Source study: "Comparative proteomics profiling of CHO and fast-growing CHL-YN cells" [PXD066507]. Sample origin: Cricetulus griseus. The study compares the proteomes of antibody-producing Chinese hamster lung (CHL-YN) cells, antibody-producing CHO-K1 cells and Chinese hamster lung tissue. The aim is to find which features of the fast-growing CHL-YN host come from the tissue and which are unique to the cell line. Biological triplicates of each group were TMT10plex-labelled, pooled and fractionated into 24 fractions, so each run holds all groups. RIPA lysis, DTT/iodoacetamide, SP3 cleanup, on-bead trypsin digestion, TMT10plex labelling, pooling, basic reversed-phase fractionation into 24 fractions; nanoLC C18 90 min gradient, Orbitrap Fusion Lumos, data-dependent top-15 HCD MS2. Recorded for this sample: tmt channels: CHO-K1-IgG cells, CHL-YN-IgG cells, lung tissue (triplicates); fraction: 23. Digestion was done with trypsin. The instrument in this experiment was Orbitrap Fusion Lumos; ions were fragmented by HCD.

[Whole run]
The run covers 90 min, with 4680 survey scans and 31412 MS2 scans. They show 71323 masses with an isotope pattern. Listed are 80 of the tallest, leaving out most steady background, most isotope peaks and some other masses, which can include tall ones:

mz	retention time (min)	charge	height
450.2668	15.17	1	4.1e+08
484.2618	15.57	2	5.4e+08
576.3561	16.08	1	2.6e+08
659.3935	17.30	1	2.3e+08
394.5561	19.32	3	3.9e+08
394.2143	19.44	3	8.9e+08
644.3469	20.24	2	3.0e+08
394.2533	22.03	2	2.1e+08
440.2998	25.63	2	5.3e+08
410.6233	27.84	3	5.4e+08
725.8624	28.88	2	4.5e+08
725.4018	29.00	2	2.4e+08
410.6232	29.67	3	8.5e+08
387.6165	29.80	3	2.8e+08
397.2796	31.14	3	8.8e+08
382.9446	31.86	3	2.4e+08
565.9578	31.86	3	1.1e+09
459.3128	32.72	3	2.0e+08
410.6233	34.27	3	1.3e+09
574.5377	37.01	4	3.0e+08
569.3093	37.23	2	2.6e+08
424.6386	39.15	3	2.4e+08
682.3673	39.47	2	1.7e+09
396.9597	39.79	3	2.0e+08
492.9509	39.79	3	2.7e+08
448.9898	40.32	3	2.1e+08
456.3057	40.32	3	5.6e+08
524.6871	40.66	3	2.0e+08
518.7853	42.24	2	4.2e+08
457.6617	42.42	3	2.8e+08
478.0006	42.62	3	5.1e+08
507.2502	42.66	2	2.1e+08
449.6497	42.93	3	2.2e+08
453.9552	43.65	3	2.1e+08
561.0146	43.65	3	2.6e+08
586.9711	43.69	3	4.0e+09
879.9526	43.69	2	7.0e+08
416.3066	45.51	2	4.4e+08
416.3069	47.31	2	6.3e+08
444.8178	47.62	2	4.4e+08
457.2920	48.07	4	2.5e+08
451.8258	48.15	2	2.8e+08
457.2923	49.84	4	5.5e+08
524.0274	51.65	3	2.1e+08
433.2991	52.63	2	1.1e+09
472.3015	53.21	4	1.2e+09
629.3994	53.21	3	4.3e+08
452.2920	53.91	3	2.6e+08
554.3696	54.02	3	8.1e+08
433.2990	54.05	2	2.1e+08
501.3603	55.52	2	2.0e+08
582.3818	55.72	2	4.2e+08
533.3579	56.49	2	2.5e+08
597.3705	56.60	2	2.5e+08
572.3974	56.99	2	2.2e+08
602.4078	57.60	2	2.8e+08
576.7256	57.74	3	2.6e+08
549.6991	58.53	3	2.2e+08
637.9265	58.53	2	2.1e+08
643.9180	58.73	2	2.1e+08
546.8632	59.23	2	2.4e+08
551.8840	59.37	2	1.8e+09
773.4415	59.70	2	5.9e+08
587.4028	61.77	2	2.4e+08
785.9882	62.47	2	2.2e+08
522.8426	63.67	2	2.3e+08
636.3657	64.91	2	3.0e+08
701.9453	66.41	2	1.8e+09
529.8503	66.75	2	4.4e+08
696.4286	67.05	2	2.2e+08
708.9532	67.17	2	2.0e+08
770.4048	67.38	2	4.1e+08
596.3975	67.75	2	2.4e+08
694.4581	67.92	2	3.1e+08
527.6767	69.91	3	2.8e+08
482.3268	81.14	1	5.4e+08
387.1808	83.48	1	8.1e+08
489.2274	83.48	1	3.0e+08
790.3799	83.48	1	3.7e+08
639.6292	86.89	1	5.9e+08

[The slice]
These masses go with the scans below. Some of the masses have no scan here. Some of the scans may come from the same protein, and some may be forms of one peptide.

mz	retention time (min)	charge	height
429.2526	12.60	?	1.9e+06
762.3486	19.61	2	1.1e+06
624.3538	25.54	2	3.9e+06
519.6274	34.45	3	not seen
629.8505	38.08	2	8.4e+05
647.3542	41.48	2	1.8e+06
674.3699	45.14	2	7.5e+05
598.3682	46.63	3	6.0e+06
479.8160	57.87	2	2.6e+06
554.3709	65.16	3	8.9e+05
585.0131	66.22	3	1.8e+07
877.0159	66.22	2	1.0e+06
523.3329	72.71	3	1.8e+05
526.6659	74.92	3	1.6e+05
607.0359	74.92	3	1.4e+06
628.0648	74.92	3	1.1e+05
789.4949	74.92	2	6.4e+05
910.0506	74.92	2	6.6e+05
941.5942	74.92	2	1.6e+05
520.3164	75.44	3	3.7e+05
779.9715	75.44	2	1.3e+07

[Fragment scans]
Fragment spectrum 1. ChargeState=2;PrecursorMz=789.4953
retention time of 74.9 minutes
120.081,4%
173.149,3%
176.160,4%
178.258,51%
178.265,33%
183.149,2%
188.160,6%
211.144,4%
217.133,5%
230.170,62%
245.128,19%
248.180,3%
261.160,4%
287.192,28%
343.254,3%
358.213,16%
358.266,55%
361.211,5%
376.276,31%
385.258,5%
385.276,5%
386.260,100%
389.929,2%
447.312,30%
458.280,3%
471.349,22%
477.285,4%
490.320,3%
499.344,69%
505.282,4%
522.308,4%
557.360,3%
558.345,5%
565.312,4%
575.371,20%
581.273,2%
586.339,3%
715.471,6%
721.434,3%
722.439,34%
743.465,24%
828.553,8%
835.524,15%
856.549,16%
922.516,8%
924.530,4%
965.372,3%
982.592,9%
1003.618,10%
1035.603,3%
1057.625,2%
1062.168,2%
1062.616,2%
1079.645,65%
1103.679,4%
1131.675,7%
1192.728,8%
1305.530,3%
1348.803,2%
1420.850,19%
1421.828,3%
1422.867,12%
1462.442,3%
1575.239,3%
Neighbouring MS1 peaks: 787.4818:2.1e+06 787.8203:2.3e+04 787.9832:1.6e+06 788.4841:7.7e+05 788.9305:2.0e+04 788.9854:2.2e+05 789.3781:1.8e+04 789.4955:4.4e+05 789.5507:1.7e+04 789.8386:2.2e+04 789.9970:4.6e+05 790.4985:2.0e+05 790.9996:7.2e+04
Fragment ions: 376.276 -> y_1+ +K(tmt) | 447.312 -> y_2+ +A | 575.371 -> y_3+ +Q | 722.439 -> y_4+ +F | 835.524 -> y_5+ +I | 982.592 -> y_6+ +F | 1079.645 -> y_7+ +P | 1192.728 -> y_8+ +I | 287.192 -> b_1+ +(tmt)-G | 386.260 -> b_2+ +V | 499.344 -> b_3+ +I | 743.465 -> b_5+ +PF | 856.549 -> b_6+ +I | 1003.618 -> b_7+ +F | 1131.675 -> b_8+ +Q | 557.360 -> y_3-H2O+ | 558.345 -> y_3-NH3+ | 1062.616 -> y_7-NH3+ | 358.266 -> a_2+ | 471.349 -> a_3+ | 715.471 -> a_5+ | 828.553 -> a_6+ | 1103.679 -> a_8+ | 183.149 -> IP-CO internal | 211.144 -> IP internal | 217.133 -> PF-CO internal | 245.128 -> PF internal | 261.160 -> FI internal | 358.213 -> IPF internal | 505.282 -> PFIF internal | 120.081 -> F immonium | 230.170 -> cleaved tag
Sequences that fit:
* (tmt)-GVIPFIFQAK(tmt) | near certain, 99%
Source protein: Collagen alpha-3(VI) chain (LOC103164567, A0A9J7GSS1)

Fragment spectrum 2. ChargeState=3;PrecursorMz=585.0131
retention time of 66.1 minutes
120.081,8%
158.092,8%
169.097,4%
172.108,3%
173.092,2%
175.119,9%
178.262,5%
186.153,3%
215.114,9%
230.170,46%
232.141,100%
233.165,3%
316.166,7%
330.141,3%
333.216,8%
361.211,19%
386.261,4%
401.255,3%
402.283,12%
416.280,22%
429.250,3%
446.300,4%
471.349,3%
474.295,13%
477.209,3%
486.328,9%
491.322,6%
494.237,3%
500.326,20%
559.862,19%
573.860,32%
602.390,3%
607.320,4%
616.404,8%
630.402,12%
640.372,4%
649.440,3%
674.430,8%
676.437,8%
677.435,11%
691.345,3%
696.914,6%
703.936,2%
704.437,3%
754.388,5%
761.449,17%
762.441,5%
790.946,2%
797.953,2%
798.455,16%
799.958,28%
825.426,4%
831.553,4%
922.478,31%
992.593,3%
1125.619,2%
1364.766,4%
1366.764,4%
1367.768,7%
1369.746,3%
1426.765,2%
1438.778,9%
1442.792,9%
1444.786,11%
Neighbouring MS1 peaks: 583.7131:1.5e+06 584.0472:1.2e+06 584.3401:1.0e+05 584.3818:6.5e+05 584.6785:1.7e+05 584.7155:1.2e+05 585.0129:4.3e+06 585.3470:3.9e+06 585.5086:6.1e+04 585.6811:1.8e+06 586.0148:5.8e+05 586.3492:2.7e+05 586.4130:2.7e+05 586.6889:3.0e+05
Fragment ions: 175.119 -> y_1+ +R | 232.141 -> y_2+ +G | 494.237 -> y_4+ +FD | 607.320 -> y_5+ +I | 754.388 -> y_6+ +F | 825.426 -> y_7+ +A | 922.478 -> y_8+ +P | 640.372 -> y_9++ +K(tmt) | 696.914 -> y_10++ +L | 361.211 -> b_1+ +(tmt)-M | 474.295 -> b_2+ +L | 831.553 -> b_3+ +K(tmt) | 416.280 -> b_3++ | 500.326 -> b_5++ +PA | 573.860 -> b_6++ +F | 630.402 -> b_7++ +I | 703.936 -> b_8++ +F | 761.449 -> b_9++ +D | 158.092 -> y_1-NH3+ | 215.114 -> y_2-NH3+ | 330.141 -> y_3-NH3+ | 477.209 -> y_4-NH3+ | 491.322 -> b_5-H2O++ | 333.216 -> a_1+ | 446.300 -> a_2+ | 169.097 -> PA internal | 316.166 -> PAF internal | 429.250 -> PAFI internal | 471.349 -> LK(tmt) internal | 691.345 -> PAFIFD internal | 120.081 -> F immonium | 230.170 -> cleaved tag | 704.437 -> b_8++ M+1
Sequences that fit:
* (tmt)-MLK(tmt)PAFIFDGR | near certain, 99%
Source protein: UDP-glucose 6-dehydrogenase (LOC100770435, A0A8C2MC28)

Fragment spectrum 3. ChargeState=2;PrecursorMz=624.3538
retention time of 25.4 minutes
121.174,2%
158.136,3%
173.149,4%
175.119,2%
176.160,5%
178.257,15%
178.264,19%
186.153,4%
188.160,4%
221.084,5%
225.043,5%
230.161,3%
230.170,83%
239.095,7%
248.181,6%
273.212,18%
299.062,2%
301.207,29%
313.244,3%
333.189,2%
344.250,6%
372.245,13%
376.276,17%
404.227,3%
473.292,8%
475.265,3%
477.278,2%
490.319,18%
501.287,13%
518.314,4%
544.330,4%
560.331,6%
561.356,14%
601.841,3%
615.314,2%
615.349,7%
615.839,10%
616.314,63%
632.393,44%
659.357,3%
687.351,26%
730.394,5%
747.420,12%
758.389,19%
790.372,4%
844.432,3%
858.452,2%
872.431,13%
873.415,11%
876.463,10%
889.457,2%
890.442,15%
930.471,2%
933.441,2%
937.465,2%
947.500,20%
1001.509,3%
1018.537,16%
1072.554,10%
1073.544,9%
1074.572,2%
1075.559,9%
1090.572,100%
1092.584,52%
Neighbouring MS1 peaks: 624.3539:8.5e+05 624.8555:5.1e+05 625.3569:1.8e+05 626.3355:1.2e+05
Fragment ions: 376.276 -> y_1+ +K(tmt) | 490.319 -> y_2+ +N | 561.356 -> y_3+ +A | 632.393 -> y_4+ +A | 747.420 -> y_5+ +D | 876.463 -> y_6+ +E | 947.500 -> y_7+ +A | 301.207 -> b_1+ +(tmt)-A | 372.245 -> b_2+ +A | 501.287 -> b_3+ +E | 616.314 -> b_4+ +D | 687.351 -> b_5+ +A | 758.389 -> b_6+ +A | 872.431 -> b_7+ +N | 544.330 -> y_3-NH3+ | 730.394 -> y_5-NH3+ | 858.452 -> y_6-H2O+ | 930.471 -> y_7-NH3+ | 273.212 -> a_1+ | 344.250 -> a_2+ | 473.292 -> a_3+ | 659.357 -> a_5+ | 844.432 -> a_7+ | 615.349 -> parent-H2O++ | 615.839 -> parent-NH3++ | 230.170 -> cleaved tag
Sequences that fit:
* (tmt)-AAEDAANK(tmt) | near certain, 99%
Source protein: Laminin subunit alpha-3 isoform X2 (Lama3, A0A9J7GQA8)

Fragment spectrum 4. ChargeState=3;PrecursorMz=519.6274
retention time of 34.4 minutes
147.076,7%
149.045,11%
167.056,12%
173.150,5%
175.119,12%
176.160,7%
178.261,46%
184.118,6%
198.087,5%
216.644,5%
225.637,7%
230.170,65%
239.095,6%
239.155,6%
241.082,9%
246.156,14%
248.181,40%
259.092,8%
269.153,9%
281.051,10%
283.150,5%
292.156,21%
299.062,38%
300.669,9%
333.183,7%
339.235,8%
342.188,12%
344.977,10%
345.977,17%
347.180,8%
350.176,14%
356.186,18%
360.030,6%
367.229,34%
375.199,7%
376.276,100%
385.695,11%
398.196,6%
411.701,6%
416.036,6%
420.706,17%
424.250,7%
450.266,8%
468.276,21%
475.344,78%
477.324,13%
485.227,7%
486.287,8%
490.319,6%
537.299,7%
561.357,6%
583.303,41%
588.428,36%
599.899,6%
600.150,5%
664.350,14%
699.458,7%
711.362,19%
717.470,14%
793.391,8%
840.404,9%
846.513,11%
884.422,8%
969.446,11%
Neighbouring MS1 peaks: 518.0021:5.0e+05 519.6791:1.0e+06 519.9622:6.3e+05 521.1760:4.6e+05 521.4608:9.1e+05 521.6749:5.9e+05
Fragment ions: 376.276 -> y_1+ +K(tmt) | 475.344 -> y_2+ +V | 588.428 -> y_3+ +L | 717.470 -> y_4+ +E | 846.513 -> y_5+ +E | 367.229 -> b_1+ +(tmt)-H | 184.118 -> b_1++ | 468.276 -> b_2+ +T | 583.303 -> b_3+ +N(deam) | 292.156 -> b_3++ | 711.362 -> b_4+ +Q | 356.186 -> b_4++ | 840.404 -> b_5+ +E | 420.706 -> b_5++ | 969.446 -> b_6+ +E | 485.227 -> b_6++ | 699.458 -> y_4-H2O+ | 450.266 -> b_2-H2O+ | 225.637 -> b_2-H2O++ | 283.150 -> b_3-H2O++ | 347.180 -> b_4-H2O++ | 411.701 -> b_5-H2O++ | 339.235 -> a_1+ | 241.082 -> EE-H2O internal | 259.092 -> EE internal | 230.170 -> cleaved tag
Sequences that fit:
* (tmt)-HTN(deam)QEELVK(tmt) | near certain, 99%
Source protein: Collagen alpha-3(VI) chain (LOC103164567, A0A9J7GSS1)

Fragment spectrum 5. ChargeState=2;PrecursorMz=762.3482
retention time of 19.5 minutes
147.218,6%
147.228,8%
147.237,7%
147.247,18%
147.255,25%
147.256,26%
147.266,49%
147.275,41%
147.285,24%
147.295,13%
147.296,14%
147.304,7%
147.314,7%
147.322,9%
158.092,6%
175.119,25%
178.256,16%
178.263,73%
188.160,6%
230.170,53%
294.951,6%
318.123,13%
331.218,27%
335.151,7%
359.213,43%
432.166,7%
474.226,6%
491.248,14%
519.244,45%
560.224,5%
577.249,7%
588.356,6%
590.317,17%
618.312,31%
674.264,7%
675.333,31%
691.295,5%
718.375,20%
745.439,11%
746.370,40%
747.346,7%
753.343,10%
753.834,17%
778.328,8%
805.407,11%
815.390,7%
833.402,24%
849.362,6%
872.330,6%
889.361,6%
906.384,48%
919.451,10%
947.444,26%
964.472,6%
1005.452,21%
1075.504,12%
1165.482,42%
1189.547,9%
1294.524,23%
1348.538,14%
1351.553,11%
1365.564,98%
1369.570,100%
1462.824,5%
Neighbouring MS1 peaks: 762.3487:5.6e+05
Fragment ions: 175.119 -> y_1+ +R | 335.151 -> y_2+ +C(cam) | 577.249 -> y_4+ +QN | 691.295 -> y_5+ +N | 778.328 -> y_6+ +S | 849.362 -> y_7+ +A | 906.384 -> y_8+ +G | 1005.452 -> y_9+ +V | 1165.482 -> y_10+ +C(cam) | 359.213 -> b_1+ +(tmt)-E | 519.244 -> b_2+ +C(cam) | 618.312 -> b_3+ +V | 675.333 -> b_4+ +G | 746.370 -> b_5+ +A | 833.402 -> b_6+ +S | 947.444 -> b_7+ +N | 1075.504 -> b_8+ +Q | 1189.547 -> b_9+ +N | 158.092 -> y_1-NH3+ | 318.123 -> y_2-NH3+ | 432.166 -> y_3-NH3+ | 560.224 -> y_4-NH3+ | 674.264 -> y_5-NH3+ | 889.361 -> y_8-NH3+ | 815.390 -> b_6-H2O+ | 331.218 -> a_1+ | 491.248 -> a_2+ | 590.317 -> a_3+ | 718.375 -> a_5+ | 805.407 -> a_6+ | 919.451 -> a_7+ | 753.343 -> parent-H2O++ | 753.834 -> parent-NH3++ | 230.170 -> cleaved tag
Sequences that fit:
* (tmt)-EC(cam)VGASNQNC(cam)R | near certain, 99%
Source protein: Acetyl-coenzyme A transporter 1 (Slc33a1, G3H231)

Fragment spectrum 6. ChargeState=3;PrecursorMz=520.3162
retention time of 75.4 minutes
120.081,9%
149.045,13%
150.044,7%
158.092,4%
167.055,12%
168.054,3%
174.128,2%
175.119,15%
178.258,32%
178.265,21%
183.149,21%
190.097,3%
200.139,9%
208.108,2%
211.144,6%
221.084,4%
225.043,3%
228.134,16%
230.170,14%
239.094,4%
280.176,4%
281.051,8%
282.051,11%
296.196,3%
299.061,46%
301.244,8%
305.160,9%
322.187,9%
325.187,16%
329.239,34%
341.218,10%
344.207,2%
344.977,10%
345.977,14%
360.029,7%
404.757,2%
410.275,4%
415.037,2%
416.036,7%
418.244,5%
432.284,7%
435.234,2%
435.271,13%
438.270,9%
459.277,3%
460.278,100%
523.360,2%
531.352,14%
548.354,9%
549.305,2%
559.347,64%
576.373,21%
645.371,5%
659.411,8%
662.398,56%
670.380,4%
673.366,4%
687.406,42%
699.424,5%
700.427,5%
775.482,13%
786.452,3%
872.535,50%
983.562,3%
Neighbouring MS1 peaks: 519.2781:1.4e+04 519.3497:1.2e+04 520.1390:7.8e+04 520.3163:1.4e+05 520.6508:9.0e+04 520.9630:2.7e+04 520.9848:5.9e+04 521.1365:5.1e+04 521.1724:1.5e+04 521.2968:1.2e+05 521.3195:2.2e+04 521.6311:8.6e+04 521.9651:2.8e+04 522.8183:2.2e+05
Fragment ions: 175.119 -> y_1+ +R | 322.187 -> y_2+ +F | 435.271 -> y_3+ +I | 548.354 -> y_4+ +L | 662.398 -> y_5+ +N | 775.482 -> y_6+ +I | 872.535 -> y_7+ +P | 329.239 -> b_1+ +(tmt)-V | 460.278 -> b_2+ +M | 559.347 -> b_3+ +V | 687.406 -> b_4+ +Q | 158.092 -> y_1-NH3+ | 305.160 -> y_2-NH3+ | 418.244 -> y_3-NH3+ | 645.371 -> y_5-NH3+ | 983.562 -> y_8-NH3+ | 670.380 -> b_4-NH3+ | 301.244 -> a_1+ | 432.284 -> a_2+ | 531.352 -> a_3+ | 659.411 -> a_4+ | 183.149 -> PI-CO internal | 200.139 -> VQ-CO internal | 211.144 -> PI internal | 228.134 -> VQ internal | 325.187 -> VQP internal | 341.218 -> INL internal | 438.270 -> VQPI internal | 120.081 -> F immonium | 230.170 -> cleaved tag
Sequences that fit:
* (tmt)-VMVQPINLIFR | near certain, 99%
Source protein: Small nuclear ribonucleoprotein E (Snrpe, G3HQB7)

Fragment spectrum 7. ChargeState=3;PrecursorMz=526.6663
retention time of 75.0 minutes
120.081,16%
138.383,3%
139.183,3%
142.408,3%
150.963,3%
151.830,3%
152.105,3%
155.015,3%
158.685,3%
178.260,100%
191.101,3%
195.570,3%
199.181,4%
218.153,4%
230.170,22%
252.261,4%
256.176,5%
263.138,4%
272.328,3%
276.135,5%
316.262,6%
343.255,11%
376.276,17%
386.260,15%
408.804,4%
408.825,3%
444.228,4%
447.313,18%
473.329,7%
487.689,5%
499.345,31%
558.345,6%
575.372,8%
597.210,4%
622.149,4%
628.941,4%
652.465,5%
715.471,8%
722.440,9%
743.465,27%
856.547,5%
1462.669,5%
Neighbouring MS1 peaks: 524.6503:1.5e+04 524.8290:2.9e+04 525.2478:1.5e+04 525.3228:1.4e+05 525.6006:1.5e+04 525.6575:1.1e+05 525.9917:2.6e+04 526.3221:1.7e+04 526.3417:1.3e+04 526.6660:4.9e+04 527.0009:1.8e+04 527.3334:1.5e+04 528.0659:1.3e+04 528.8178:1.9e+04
The same neutral mass as scan 1, in a different charge state and at about the same time. The peaks in common include that scan's b_2+, b_3+, b_5+, b_6+, y_1+, y_2+, y_3+ and y_4+.
Fragment ions: 376.276 -> y_1+ +K(tmt) | 447.313 -> y_2+ +A | 575.372 -> y_3+ +Q | 722.440 -> y_4+ +F | 386.260 -> b_2+ +(tmt)-GV | 499.345 -> b_3+ +I | 743.465 -> b_5+ +PF | 856.547 -> b_6+ +I | 558.345 -> y_3-NH3+ | 715.471 -> a_5+ | 120.081 -> F immonium | 230.170 -> cleaved tag
Sequences that fit:
* (tmt)-GVIPFIFQAK(tmt) | near certain, 99%
Source protein: Collagen alpha-3(VI) chain (LOC103164567, A0A9J7GSS1)

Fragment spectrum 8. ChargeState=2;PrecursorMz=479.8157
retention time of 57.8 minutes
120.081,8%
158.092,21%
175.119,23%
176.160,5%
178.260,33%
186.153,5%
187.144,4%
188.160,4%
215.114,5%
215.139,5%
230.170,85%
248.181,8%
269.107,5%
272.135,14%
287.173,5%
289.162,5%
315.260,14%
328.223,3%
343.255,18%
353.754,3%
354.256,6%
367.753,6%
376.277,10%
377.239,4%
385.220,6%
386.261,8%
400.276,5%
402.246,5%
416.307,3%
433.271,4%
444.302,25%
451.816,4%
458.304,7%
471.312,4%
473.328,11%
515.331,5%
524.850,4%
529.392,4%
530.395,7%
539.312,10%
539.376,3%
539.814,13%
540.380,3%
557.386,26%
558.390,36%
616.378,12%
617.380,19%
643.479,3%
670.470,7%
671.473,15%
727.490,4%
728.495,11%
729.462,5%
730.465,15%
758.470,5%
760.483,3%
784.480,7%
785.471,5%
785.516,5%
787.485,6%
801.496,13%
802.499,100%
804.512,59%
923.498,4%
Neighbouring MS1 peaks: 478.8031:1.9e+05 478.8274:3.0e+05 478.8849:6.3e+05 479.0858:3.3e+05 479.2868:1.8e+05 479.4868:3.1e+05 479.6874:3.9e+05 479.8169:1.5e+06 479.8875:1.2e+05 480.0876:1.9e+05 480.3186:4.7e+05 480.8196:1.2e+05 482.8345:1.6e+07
Fragment ions: 175.119 -> y_1+ +R | 289.162 -> y_3+ +GG | 402.246 -> y_4+ +L | 515.331 -> y_5+ +L | 616.378 -> y_6+ +T | 343.255 -> b_1+ +(tmt)-L | 444.302 -> b_2+ +T | 557.386 -> b_3+ +L | 670.470 -> b_4+ +L | 727.490 -> b_5+ +G | 158.092 -> y_1-NH3+ | 215.114 -> y_2-NH3+ | 272.135 -> y_3-NH3+ | 385.220 -> y_4-NH3+ | 539.376 -> b_3-H2O+ | 315.260 -> a_1+ | 416.307 -> a_2+ | 529.392 -> a_3+ | 328.223 -> TLL internal | 230.170 -> cleaved tag
Sequences that fit:
* (tmt)-LTLLGGR | very likely, 95%
Source protein: Collagen alpha-3(VI) chain (LOC103164567, A0A9J7GSS1)

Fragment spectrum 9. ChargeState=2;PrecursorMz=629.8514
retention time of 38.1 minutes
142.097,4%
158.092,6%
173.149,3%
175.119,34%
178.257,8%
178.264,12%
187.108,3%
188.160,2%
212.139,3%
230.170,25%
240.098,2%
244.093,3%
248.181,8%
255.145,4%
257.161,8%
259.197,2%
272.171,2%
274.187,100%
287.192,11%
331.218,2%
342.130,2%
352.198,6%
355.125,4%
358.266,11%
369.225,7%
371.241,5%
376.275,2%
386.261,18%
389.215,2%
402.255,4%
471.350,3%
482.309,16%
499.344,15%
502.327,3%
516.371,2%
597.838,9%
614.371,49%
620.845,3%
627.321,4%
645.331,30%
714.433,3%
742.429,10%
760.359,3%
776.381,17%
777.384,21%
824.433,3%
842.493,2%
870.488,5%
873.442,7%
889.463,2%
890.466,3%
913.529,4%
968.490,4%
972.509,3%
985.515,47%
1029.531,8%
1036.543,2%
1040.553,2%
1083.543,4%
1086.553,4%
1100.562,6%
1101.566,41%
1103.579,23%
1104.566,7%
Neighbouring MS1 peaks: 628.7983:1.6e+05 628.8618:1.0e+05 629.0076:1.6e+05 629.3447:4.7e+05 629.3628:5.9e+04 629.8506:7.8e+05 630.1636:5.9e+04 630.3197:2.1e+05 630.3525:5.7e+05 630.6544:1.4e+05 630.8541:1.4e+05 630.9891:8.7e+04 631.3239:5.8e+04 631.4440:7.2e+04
Fragment ions: 175.119 -> y_1+ +R | 274.187 -> y_2+ +V | 389.215 -> y_3+ +D | 645.331 -> y_5+ +QQ | 760.359 -> y_6+ +D | 873.442 -> y_7+ +L | 972.509 -> y_8+ +V | 287.192 -> b_1+ +(tmt)-G | 386.261 -> b_2+ +V | 499.344 -> b_3+ +L | 614.371 -> b_4+ +D | 742.429 -> b_5+ +Q | 870.488 -> b_6+ +Q | 985.515 -> b_7+ +D | 158.092 -> y_1-NH3+ | 257.161 -> y_2-NH3+ | 627.321 -> y_5-H2O+ | 968.490 -> b_7-NH3+ | 259.197 -> a_1+ | 358.266 -> a_2+ | 471.350 -> a_3+ | 714.433 -> a_5+ | 842.493 -> a_6+ | 620.845 -> parent-H2O++ | 244.093 -> DQ internal | 230.170 -> cleaved tag
Sequences that fit:
* (tmt)-GVLDQQDVR | near certain, 99%
Source protein: Prostamide/prostaglandin F synthase (Prxl2b, G3IFJ9)
Further peaks fit a co-eluting peptide: (tmt)-TAVC(cam)DIPPR/2 at m/z 629.34, with 272.171 -> y_2+ | 369.225 -> y_3+ | 402.255 -> b_2+ | 482.309 -> y_4+ | 776.381 -> b_5+ | 889.463 -> b_6+

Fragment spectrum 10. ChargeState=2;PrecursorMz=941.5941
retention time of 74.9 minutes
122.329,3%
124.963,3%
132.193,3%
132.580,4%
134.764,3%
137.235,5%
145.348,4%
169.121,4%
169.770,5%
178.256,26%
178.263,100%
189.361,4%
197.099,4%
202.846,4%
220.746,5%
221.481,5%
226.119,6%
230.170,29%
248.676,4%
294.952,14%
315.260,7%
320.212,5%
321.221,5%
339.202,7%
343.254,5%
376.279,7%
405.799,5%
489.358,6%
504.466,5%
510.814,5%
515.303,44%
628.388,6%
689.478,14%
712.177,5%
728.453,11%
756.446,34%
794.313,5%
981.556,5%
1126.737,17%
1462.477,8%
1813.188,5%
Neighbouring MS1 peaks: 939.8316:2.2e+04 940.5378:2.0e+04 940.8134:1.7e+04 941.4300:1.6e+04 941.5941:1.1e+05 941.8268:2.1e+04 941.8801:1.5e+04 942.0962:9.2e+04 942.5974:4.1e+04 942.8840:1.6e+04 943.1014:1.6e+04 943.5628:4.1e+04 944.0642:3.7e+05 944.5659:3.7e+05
Fragment ions: 376.279 -> y_1+ +K(tmt) | 489.358 -> y_2+ +L | 689.478 -> y_4+ +SL | 1126.737 -> y_8+ | 343.254 -> b_1+ +(tmt)-I | 515.303 -> b_3+ +GD | 628.388 -> b_4+ +L | 756.446 -> b_5+ +Q | 981.556 -> b_7+ +PQ | 315.260 -> a_1+ | 728.453 -> a_5+ | 339.202 -> LQP internal | 230.170 -> cleaved tag
Sequences that fit:
* (tmt)-IGDLQPQIVSLLK(tmt) | near certain, 99%
Source protein: Collagen alpha-3(VI) chain (LOC103164567, A0A9J7GSS1)

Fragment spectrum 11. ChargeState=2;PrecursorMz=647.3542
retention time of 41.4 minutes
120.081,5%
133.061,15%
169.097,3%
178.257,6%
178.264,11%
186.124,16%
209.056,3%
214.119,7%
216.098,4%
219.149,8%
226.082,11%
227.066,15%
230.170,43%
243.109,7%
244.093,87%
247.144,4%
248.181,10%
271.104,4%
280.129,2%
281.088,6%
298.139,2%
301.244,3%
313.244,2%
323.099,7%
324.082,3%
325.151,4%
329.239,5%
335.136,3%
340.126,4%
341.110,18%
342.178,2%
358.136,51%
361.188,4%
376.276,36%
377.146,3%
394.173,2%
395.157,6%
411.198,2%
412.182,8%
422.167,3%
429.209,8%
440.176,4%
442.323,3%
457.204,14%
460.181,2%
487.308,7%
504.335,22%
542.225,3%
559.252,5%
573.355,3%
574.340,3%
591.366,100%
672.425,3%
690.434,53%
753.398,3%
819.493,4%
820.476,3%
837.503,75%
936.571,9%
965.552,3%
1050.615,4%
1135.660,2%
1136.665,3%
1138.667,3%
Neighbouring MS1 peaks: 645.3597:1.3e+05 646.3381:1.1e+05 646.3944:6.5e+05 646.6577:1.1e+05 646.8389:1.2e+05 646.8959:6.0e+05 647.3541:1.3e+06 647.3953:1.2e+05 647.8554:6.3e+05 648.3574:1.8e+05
Fragment ions: 376.276 -> y_1+ +K(tmt) | 504.335 -> y_2+ +Q | 591.366 -> y_3+ +S | 690.434 -> y_4+ +V | 837.503 -> y_5+ +F | 936.571 -> y_6+ +V | 1050.615 -> y_7+ +N | 244.093 -> b_2+ +DQ | 358.136 -> b_3+ +N | 457.204 -> b_4+ +V | 487.308 -> y_2-NH3+ | 573.355 -> y_3-H2O+ | 574.340 -> y_3-NH3+ | 672.425 -> y_4-H2O+ | 819.493 -> y_5-H2O+ | 820.476 -> y_5-NH3+ | 226.082 -> b_2-H2O+ | 227.066 -> b_2-NH3+ | 340.126 -> b_3-H2O+ | 341.110 -> b_3-NH3+ | 440.176 -> b_4-NH3+ | 216.098 -> a_2+ | 429.209 -> a_4+ | 186.124 -> NV-CO internal | 214.119 -> NV internal | 219.149 -> VF-CO internal | 243.109 -> QN internal | 247.144 -> VF internal | 342.178 -> QNV internal | 361.188 -> NVF internal | 120.081 -> F immonium | 230.170 -> cleaved tag
Sequences that fit:
* DQNVFVSQK(tmt) | near certain, 99%
Source protein: Collagen alpha-3(VI) chain (LOC103164567, A0A9J7GSS1)

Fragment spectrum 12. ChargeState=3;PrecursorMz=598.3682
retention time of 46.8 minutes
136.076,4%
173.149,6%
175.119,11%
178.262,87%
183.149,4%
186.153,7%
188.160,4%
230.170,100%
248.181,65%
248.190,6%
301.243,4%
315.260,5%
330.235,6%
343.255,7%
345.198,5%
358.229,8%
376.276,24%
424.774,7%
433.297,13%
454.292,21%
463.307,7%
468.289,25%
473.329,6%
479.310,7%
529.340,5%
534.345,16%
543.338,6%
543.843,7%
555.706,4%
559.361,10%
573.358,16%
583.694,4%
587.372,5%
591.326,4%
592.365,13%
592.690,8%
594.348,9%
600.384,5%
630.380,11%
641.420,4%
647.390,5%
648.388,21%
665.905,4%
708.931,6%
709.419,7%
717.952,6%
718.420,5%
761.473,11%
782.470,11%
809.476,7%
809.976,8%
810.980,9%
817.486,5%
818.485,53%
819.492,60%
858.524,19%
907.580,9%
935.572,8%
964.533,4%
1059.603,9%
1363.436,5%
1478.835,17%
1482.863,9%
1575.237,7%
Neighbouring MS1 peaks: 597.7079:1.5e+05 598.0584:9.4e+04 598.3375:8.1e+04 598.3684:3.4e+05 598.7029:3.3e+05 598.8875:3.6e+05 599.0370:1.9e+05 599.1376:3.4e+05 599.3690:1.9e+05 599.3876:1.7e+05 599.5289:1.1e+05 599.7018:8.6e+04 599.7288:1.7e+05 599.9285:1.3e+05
Fragment ions: 376.276 -> y_1+ +K(tmt) | 433.297 -> y_2+ +G | 534.345 -> y_3+ +T | 648.388 -> y_4+ +N | 761.473 -> y_5+ +L | 858.524 -> y_6+ +P | 1059.603 -> y_9+ +GGS | 708.931 -> y_10++ +K(tmt) | 424.774 -> b_4++ | 935.572 -> b_5+ +S | 468.289 -> b_5++ | 573.358 -> b_7++ +PL | 630.380 -> b_8++ +N | 709.419 -> b_10++ +TG | 907.580 -> a_5+ | 592.365 -> parent-H2O+++ | 592.690 -> parent-NH3+++ | 230.170 -> cleaved tag
Sequences that fit:
* (tmt)-FK(tmt)GGSPLNTGK(tmt) | near certain, 99%
Source protein: Collagen alpha-3(VI) chain (LOC103164567, A0A9J7GSS1)

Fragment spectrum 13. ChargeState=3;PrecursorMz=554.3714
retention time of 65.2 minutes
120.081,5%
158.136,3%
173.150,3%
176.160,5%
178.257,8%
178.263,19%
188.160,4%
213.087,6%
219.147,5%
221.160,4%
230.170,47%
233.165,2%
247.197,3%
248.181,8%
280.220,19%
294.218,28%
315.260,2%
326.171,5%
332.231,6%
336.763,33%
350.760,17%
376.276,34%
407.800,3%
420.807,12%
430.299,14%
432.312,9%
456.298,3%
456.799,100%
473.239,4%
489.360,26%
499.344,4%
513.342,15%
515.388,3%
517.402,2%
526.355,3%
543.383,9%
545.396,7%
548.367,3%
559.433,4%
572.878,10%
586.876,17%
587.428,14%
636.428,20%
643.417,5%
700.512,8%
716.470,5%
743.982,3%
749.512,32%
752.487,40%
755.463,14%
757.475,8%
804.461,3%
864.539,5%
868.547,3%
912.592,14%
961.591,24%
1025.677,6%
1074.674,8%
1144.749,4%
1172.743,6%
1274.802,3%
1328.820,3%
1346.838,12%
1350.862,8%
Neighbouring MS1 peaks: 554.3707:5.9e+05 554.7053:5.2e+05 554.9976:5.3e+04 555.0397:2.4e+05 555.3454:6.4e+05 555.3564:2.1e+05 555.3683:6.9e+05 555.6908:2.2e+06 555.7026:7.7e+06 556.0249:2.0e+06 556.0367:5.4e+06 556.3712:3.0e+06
Fragment ions: 376.276 -> y_1+ +K(tmt) | 489.360 -> y_2+ +I | 636.428 -> y_3+ +F | 749.512 -> y_4+ +L | 864.539 -> y_5+ +D | 961.591 -> y_6+ +P | 1074.674 -> y_7+ +L | 587.428 -> b_1+ +(tmt)-K(tmt) | 294.218 -> b_1++ | 700.512 -> b_2+ +L | 350.760 -> b_2++ | 912.592 -> b_4+ +PD | 456.799 -> b_4++ | 1025.677 -> b_5+ +L | 513.342 -> b_5++ | 1172.743 -> b_6+ +F | 586.876 -> b_6++ | 643.417 -> b_7++ +I | 559.433 -> a_1+ | 1144.749 -> a_6+ | 548.367 -> parent-H2O+++ | 213.087 -> PD internal | 326.171 -> LPD internal | 473.239 -> PDLF internal | 120.081 -> F immonium | 230.170 -> cleaved tag
Sequences that fit:
* (tmt)-K(tmt)LPDLFIK(tmt) | near certain, 99%
Source protein: Laminin subunit alpha-3 isoform X2 (Lama3, A0A9J7GQA8)

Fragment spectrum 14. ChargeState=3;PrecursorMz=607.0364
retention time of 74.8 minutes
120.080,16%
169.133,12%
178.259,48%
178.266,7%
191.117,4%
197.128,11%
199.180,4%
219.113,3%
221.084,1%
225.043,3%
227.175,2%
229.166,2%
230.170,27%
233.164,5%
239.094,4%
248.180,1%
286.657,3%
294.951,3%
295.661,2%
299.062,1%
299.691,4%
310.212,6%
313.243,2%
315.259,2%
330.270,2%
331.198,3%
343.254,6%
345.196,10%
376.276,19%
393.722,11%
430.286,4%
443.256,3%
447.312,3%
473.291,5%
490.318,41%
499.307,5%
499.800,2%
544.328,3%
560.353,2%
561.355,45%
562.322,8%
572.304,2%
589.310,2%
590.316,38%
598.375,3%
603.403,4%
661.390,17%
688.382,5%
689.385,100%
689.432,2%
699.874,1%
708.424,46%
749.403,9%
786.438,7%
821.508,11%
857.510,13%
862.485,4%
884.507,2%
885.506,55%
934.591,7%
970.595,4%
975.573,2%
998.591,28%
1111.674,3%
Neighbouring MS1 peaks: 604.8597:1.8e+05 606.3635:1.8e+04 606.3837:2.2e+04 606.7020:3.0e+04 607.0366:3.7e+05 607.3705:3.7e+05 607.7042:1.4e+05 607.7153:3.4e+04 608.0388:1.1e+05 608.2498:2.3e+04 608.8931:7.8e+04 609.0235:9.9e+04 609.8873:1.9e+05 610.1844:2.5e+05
Fragment ions: 376.276 -> y_1+ +K(tmt) | 490.318 -> y_2+ +N | 561.355 -> y_3+ +A | 708.424 -> y_4+ +F | 821.508 -> y_5+ +I | 934.591 -> y_6+ +L | 343.254 -> b_1+ +(tmt)-L | 430.286 -> b_2+ +S | 590.316 -> b_3+ +C(cam) | 689.385 -> b_4+ +V | 786.438 -> b_5+ +P | 885.506 -> b_6+ +V | 998.591 -> b_7+ +L | 1111.674 -> b_8+ +I | 473.291 -> y_2-NH3+ | 544.328 -> y_3-NH3+ | 572.304 -> b_3-H2O+ | 315.259 -> a_1+ | 562.322 -> a_3+ | 661.390 -> a_4+ | 857.510 -> a_6+ | 970.595 -> a_7+ | 169.133 -> VP-CO internal | 191.117 -> FA-CO internal | 197.128 -> VP internal | 199.180 -> LI-CO internal | 219.113 -> FA internal | 227.175 -> LI internal | 310.212 -> PVL internal | 120.080 -> F immonium | 230.170 -> cleaved tag
Sequences that fit:
* (tmt)-LSC(cam)VPVLIFANK(tmt) | near certain, 99%
Source protein: ADP-ribosylation factor-like protein 3 (Arl3, G3I757)

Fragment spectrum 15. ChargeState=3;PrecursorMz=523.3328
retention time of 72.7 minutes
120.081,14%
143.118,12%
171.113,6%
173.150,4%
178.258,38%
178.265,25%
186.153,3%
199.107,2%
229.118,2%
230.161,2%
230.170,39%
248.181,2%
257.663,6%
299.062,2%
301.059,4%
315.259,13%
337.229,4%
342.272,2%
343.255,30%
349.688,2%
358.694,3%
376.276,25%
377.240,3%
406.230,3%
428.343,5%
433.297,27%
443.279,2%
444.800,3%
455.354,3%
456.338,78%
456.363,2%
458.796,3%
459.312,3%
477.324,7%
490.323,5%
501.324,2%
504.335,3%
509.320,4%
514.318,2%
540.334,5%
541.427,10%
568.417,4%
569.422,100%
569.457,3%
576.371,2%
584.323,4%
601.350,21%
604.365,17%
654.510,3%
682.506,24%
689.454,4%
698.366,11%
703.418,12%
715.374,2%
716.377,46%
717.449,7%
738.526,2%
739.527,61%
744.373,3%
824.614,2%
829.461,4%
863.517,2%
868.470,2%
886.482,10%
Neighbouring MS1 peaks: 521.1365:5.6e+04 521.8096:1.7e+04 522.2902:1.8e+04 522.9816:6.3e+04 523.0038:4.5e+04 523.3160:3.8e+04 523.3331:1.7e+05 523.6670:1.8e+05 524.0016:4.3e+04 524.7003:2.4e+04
Fragment ions: 376.276 -> y_1+ +K(tmt) | 433.297 -> y_2+ +G | 504.335 -> y_3+ +A | 601.350 -> y_4+ +N(-nh3) | 716.377 -> y_5+ +D | 358.694 -> y_5++ | 829.461 -> y_6+ +L | 886.482 -> y_7+ +G | 343.255 -> b_1+ +(tmt)-I | 456.338 -> b_2+ +L | 569.422 -> b_3+ +L | 682.506 -> b_4+ +L | 739.527 -> b_5+ +G | 584.323 -> y_4-NH3+ | 698.366 -> y_5-H2O+ | 349.688 -> y_5-H2O++ | 406.230 -> y_6-H2O++ | 868.470 -> y_7-H2O+ | 604.365 -> y_10-H2O++ | 315.259 -> a_1+ | 428.343 -> a_2+ | 541.427 -> a_3+ | 654.510 -> a_4+ | 143.118 -> LG-CO internal | 171.113 -> LG internal | 229.118 -> LD internal | 230.170 -> cleaved tag
Sequences that fit:
* (tmt)-ILLLGLDN(-nh3)AGK(tmt) | likely, 65%
* (tmt)-ILILGLDN(-nh3)AGK(tmt) | long shot, 5%
* something else | long shot, 30%
I/L variants: identical fragment masses.
Source protein: ADP-ribosylation factor-like protein 3 (Arl3, G3I757), if the peptide is right

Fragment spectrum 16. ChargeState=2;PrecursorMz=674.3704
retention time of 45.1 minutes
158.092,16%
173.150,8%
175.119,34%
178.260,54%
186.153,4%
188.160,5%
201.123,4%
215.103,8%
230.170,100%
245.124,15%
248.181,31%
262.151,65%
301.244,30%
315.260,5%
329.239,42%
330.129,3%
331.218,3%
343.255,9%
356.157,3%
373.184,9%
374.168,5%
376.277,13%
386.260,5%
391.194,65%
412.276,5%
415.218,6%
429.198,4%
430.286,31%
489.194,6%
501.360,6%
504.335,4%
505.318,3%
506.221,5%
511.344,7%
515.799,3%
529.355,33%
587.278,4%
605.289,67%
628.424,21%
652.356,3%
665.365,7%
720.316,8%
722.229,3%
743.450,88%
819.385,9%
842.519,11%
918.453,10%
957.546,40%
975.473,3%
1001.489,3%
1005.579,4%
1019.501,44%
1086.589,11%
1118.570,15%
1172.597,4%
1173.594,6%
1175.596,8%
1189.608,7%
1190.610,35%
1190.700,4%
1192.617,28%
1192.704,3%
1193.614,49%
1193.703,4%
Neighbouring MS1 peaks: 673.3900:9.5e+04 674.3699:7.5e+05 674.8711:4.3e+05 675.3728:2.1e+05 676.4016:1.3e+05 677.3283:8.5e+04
Fragment ions: 175.119 -> y_1+ +R | 262.151 -> y_2+ +S | 391.194 -> y_3+ +E | 506.221 -> y_4+ +N(deam) | 605.289 -> y_5+ +V | 720.316 -> y_6+ +D | 819.385 -> y_7+ +V | 918.453 -> y_8+ +V | 1019.501 -> y_9+ +T | 329.239 -> b_1+ +(tmt)-V | 430.286 -> b_2+ +T | 529.355 -> b_3+ +V | 628.424 -> b_4+ +V | 743.450 -> b_5+ +D | 842.519 -> b_6+ +V | 957.546 -> b_7+ +N(deam) | 1086.589 -> b_8+ +E | 158.092 -> y_1-NH3+ | 245.124 -> y_2-NH3+ | 373.184 -> y_3-H2O+ | 374.168 -> y_3-NH3+ | 489.194 -> y_4-NH3+ | 587.278 -> y_5-H2O+ | 1001.489 -> y_9-H2O+ | 412.276 -> b_2-H2O+ | 511.344 -> b_3-H2O+ | 301.244 -> a_1+ | 501.360 -> a_3+ | 665.365 -> parent-H2O++ | 201.123 -> TV internal | 215.103 -> VD internal | 330.129 -> DVN(deam) internal | 415.218 -> TVVD internal | 429.198 -> VDVN(deam) internal | 230.170 -> cleaved tag
Sequences that fit:
* (tmt)-VTVVDVN(deam)ESR | near certain, 99%
Source protein: UDP-glucose 6-dehydrogenase (LOC100770435, A0A8C2MC28)

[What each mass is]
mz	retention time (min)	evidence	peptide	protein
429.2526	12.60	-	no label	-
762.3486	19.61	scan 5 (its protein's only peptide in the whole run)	(tmt)-EC(cam)VGASNQNC(cam)R	Slc33a1 (rests on one peptide)
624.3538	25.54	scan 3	(tmt)-AAEDAANK(tmt)	Lama3
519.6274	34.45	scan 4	(tmt)-HTN(deam)QEELVK(tmt)	Collagen alpha-3(VI) chain (A0A9J7GSS1)
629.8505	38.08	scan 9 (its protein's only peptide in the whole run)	(tmt)-GVLDQQDVR	Prxl2b (rests on one peptide)
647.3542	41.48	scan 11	DQNVFVSQK(tmt)	Collagen alpha-3(VI) chain (A0A9J7GSS1)
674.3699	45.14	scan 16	(tmt)-VTVVDVN(deam)ESR	UDP-glucose 6-dehydrogenase (A0A8C2MC28)
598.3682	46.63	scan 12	(tmt)-FK(tmt)GGSPLNTGK(tmt)	Collagen alpha-3(VI) chain (A0A9J7GSS1)
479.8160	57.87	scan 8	(tmt)-LTLLGGR	Collagen alpha-3(VI) chain (A0A9J7GSS1)
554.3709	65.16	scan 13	(tmt)-K(tmt)LPDLFIK(tmt)	Lama3
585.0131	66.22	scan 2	(tmt)-MLK(tmt)PAFIFDGR	UDP-glucose 6-dehydrogenase (A0A8C2MC28)
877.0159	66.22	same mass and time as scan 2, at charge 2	(tmt)-MLK(tmt)PAFIFDGR	UDP-glucose 6-dehydrogenase (A0A8C2MC28)
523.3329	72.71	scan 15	(tmt)-ILLLGLDN(-nh3)AGK(tmt) (uncertain)	Arl3, if the peptide is right
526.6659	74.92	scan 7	(tmt)-GVIPFIFQAK(tmt)	Collagen alpha-3(VI) chain (A0A9J7GSS1)
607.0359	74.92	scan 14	(tmt)-LSC(cam)VPVLIFANK(tmt)	Arl3
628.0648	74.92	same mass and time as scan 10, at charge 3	(tmt)-IGDLQPQIVSLLK(tmt)	Collagen alpha-3(VI) chain (A0A9J7GSS1)
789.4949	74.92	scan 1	(tmt)-GVIPFIFQAK(tmt)	Collagen alpha-3(VI) chain (A0A9J7GSS1)
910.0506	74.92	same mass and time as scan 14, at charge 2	(tmt)-LSC(cam)VPVLIFANK(tmt)	Arl3
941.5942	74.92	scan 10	(tmt)-IGDLQPQIVSLLK(tmt)	Collagen alpha-3(VI) chain (A0A9J7GSS1)
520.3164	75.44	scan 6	(tmt)-VMVQPINLIFR	Snrpe
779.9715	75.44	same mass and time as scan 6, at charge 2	(tmt)-VMVQPINLIFR	Snrpe

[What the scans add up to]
- Scans 1, 4, 7, 8, 10, 11 and 12: 6 peptides of Collagen alpha-3(VI) chain (LOC103164567, A0A9J7GSS1). These scans cover residues 966-975, 1001-1013, 1095-1101, 1369-1377, 1505-1515 and 1845-1853 of its 3263 residues.
- Scans 2 and 16: 2 peptides of UDP-glucose 6-dehydrogenase (LOC100770435, A0A8C2MC28). These scans cover residues 32-41 and 432-442 of its 493 residues.
- Scans 3 and 13: 2 peptides of Laminin subunit alpha-3 isoform X2 (Lama3, A0A9J7GQA8). These scans cover residues 2187-2194 and 2343-2350 of its 3333 residues.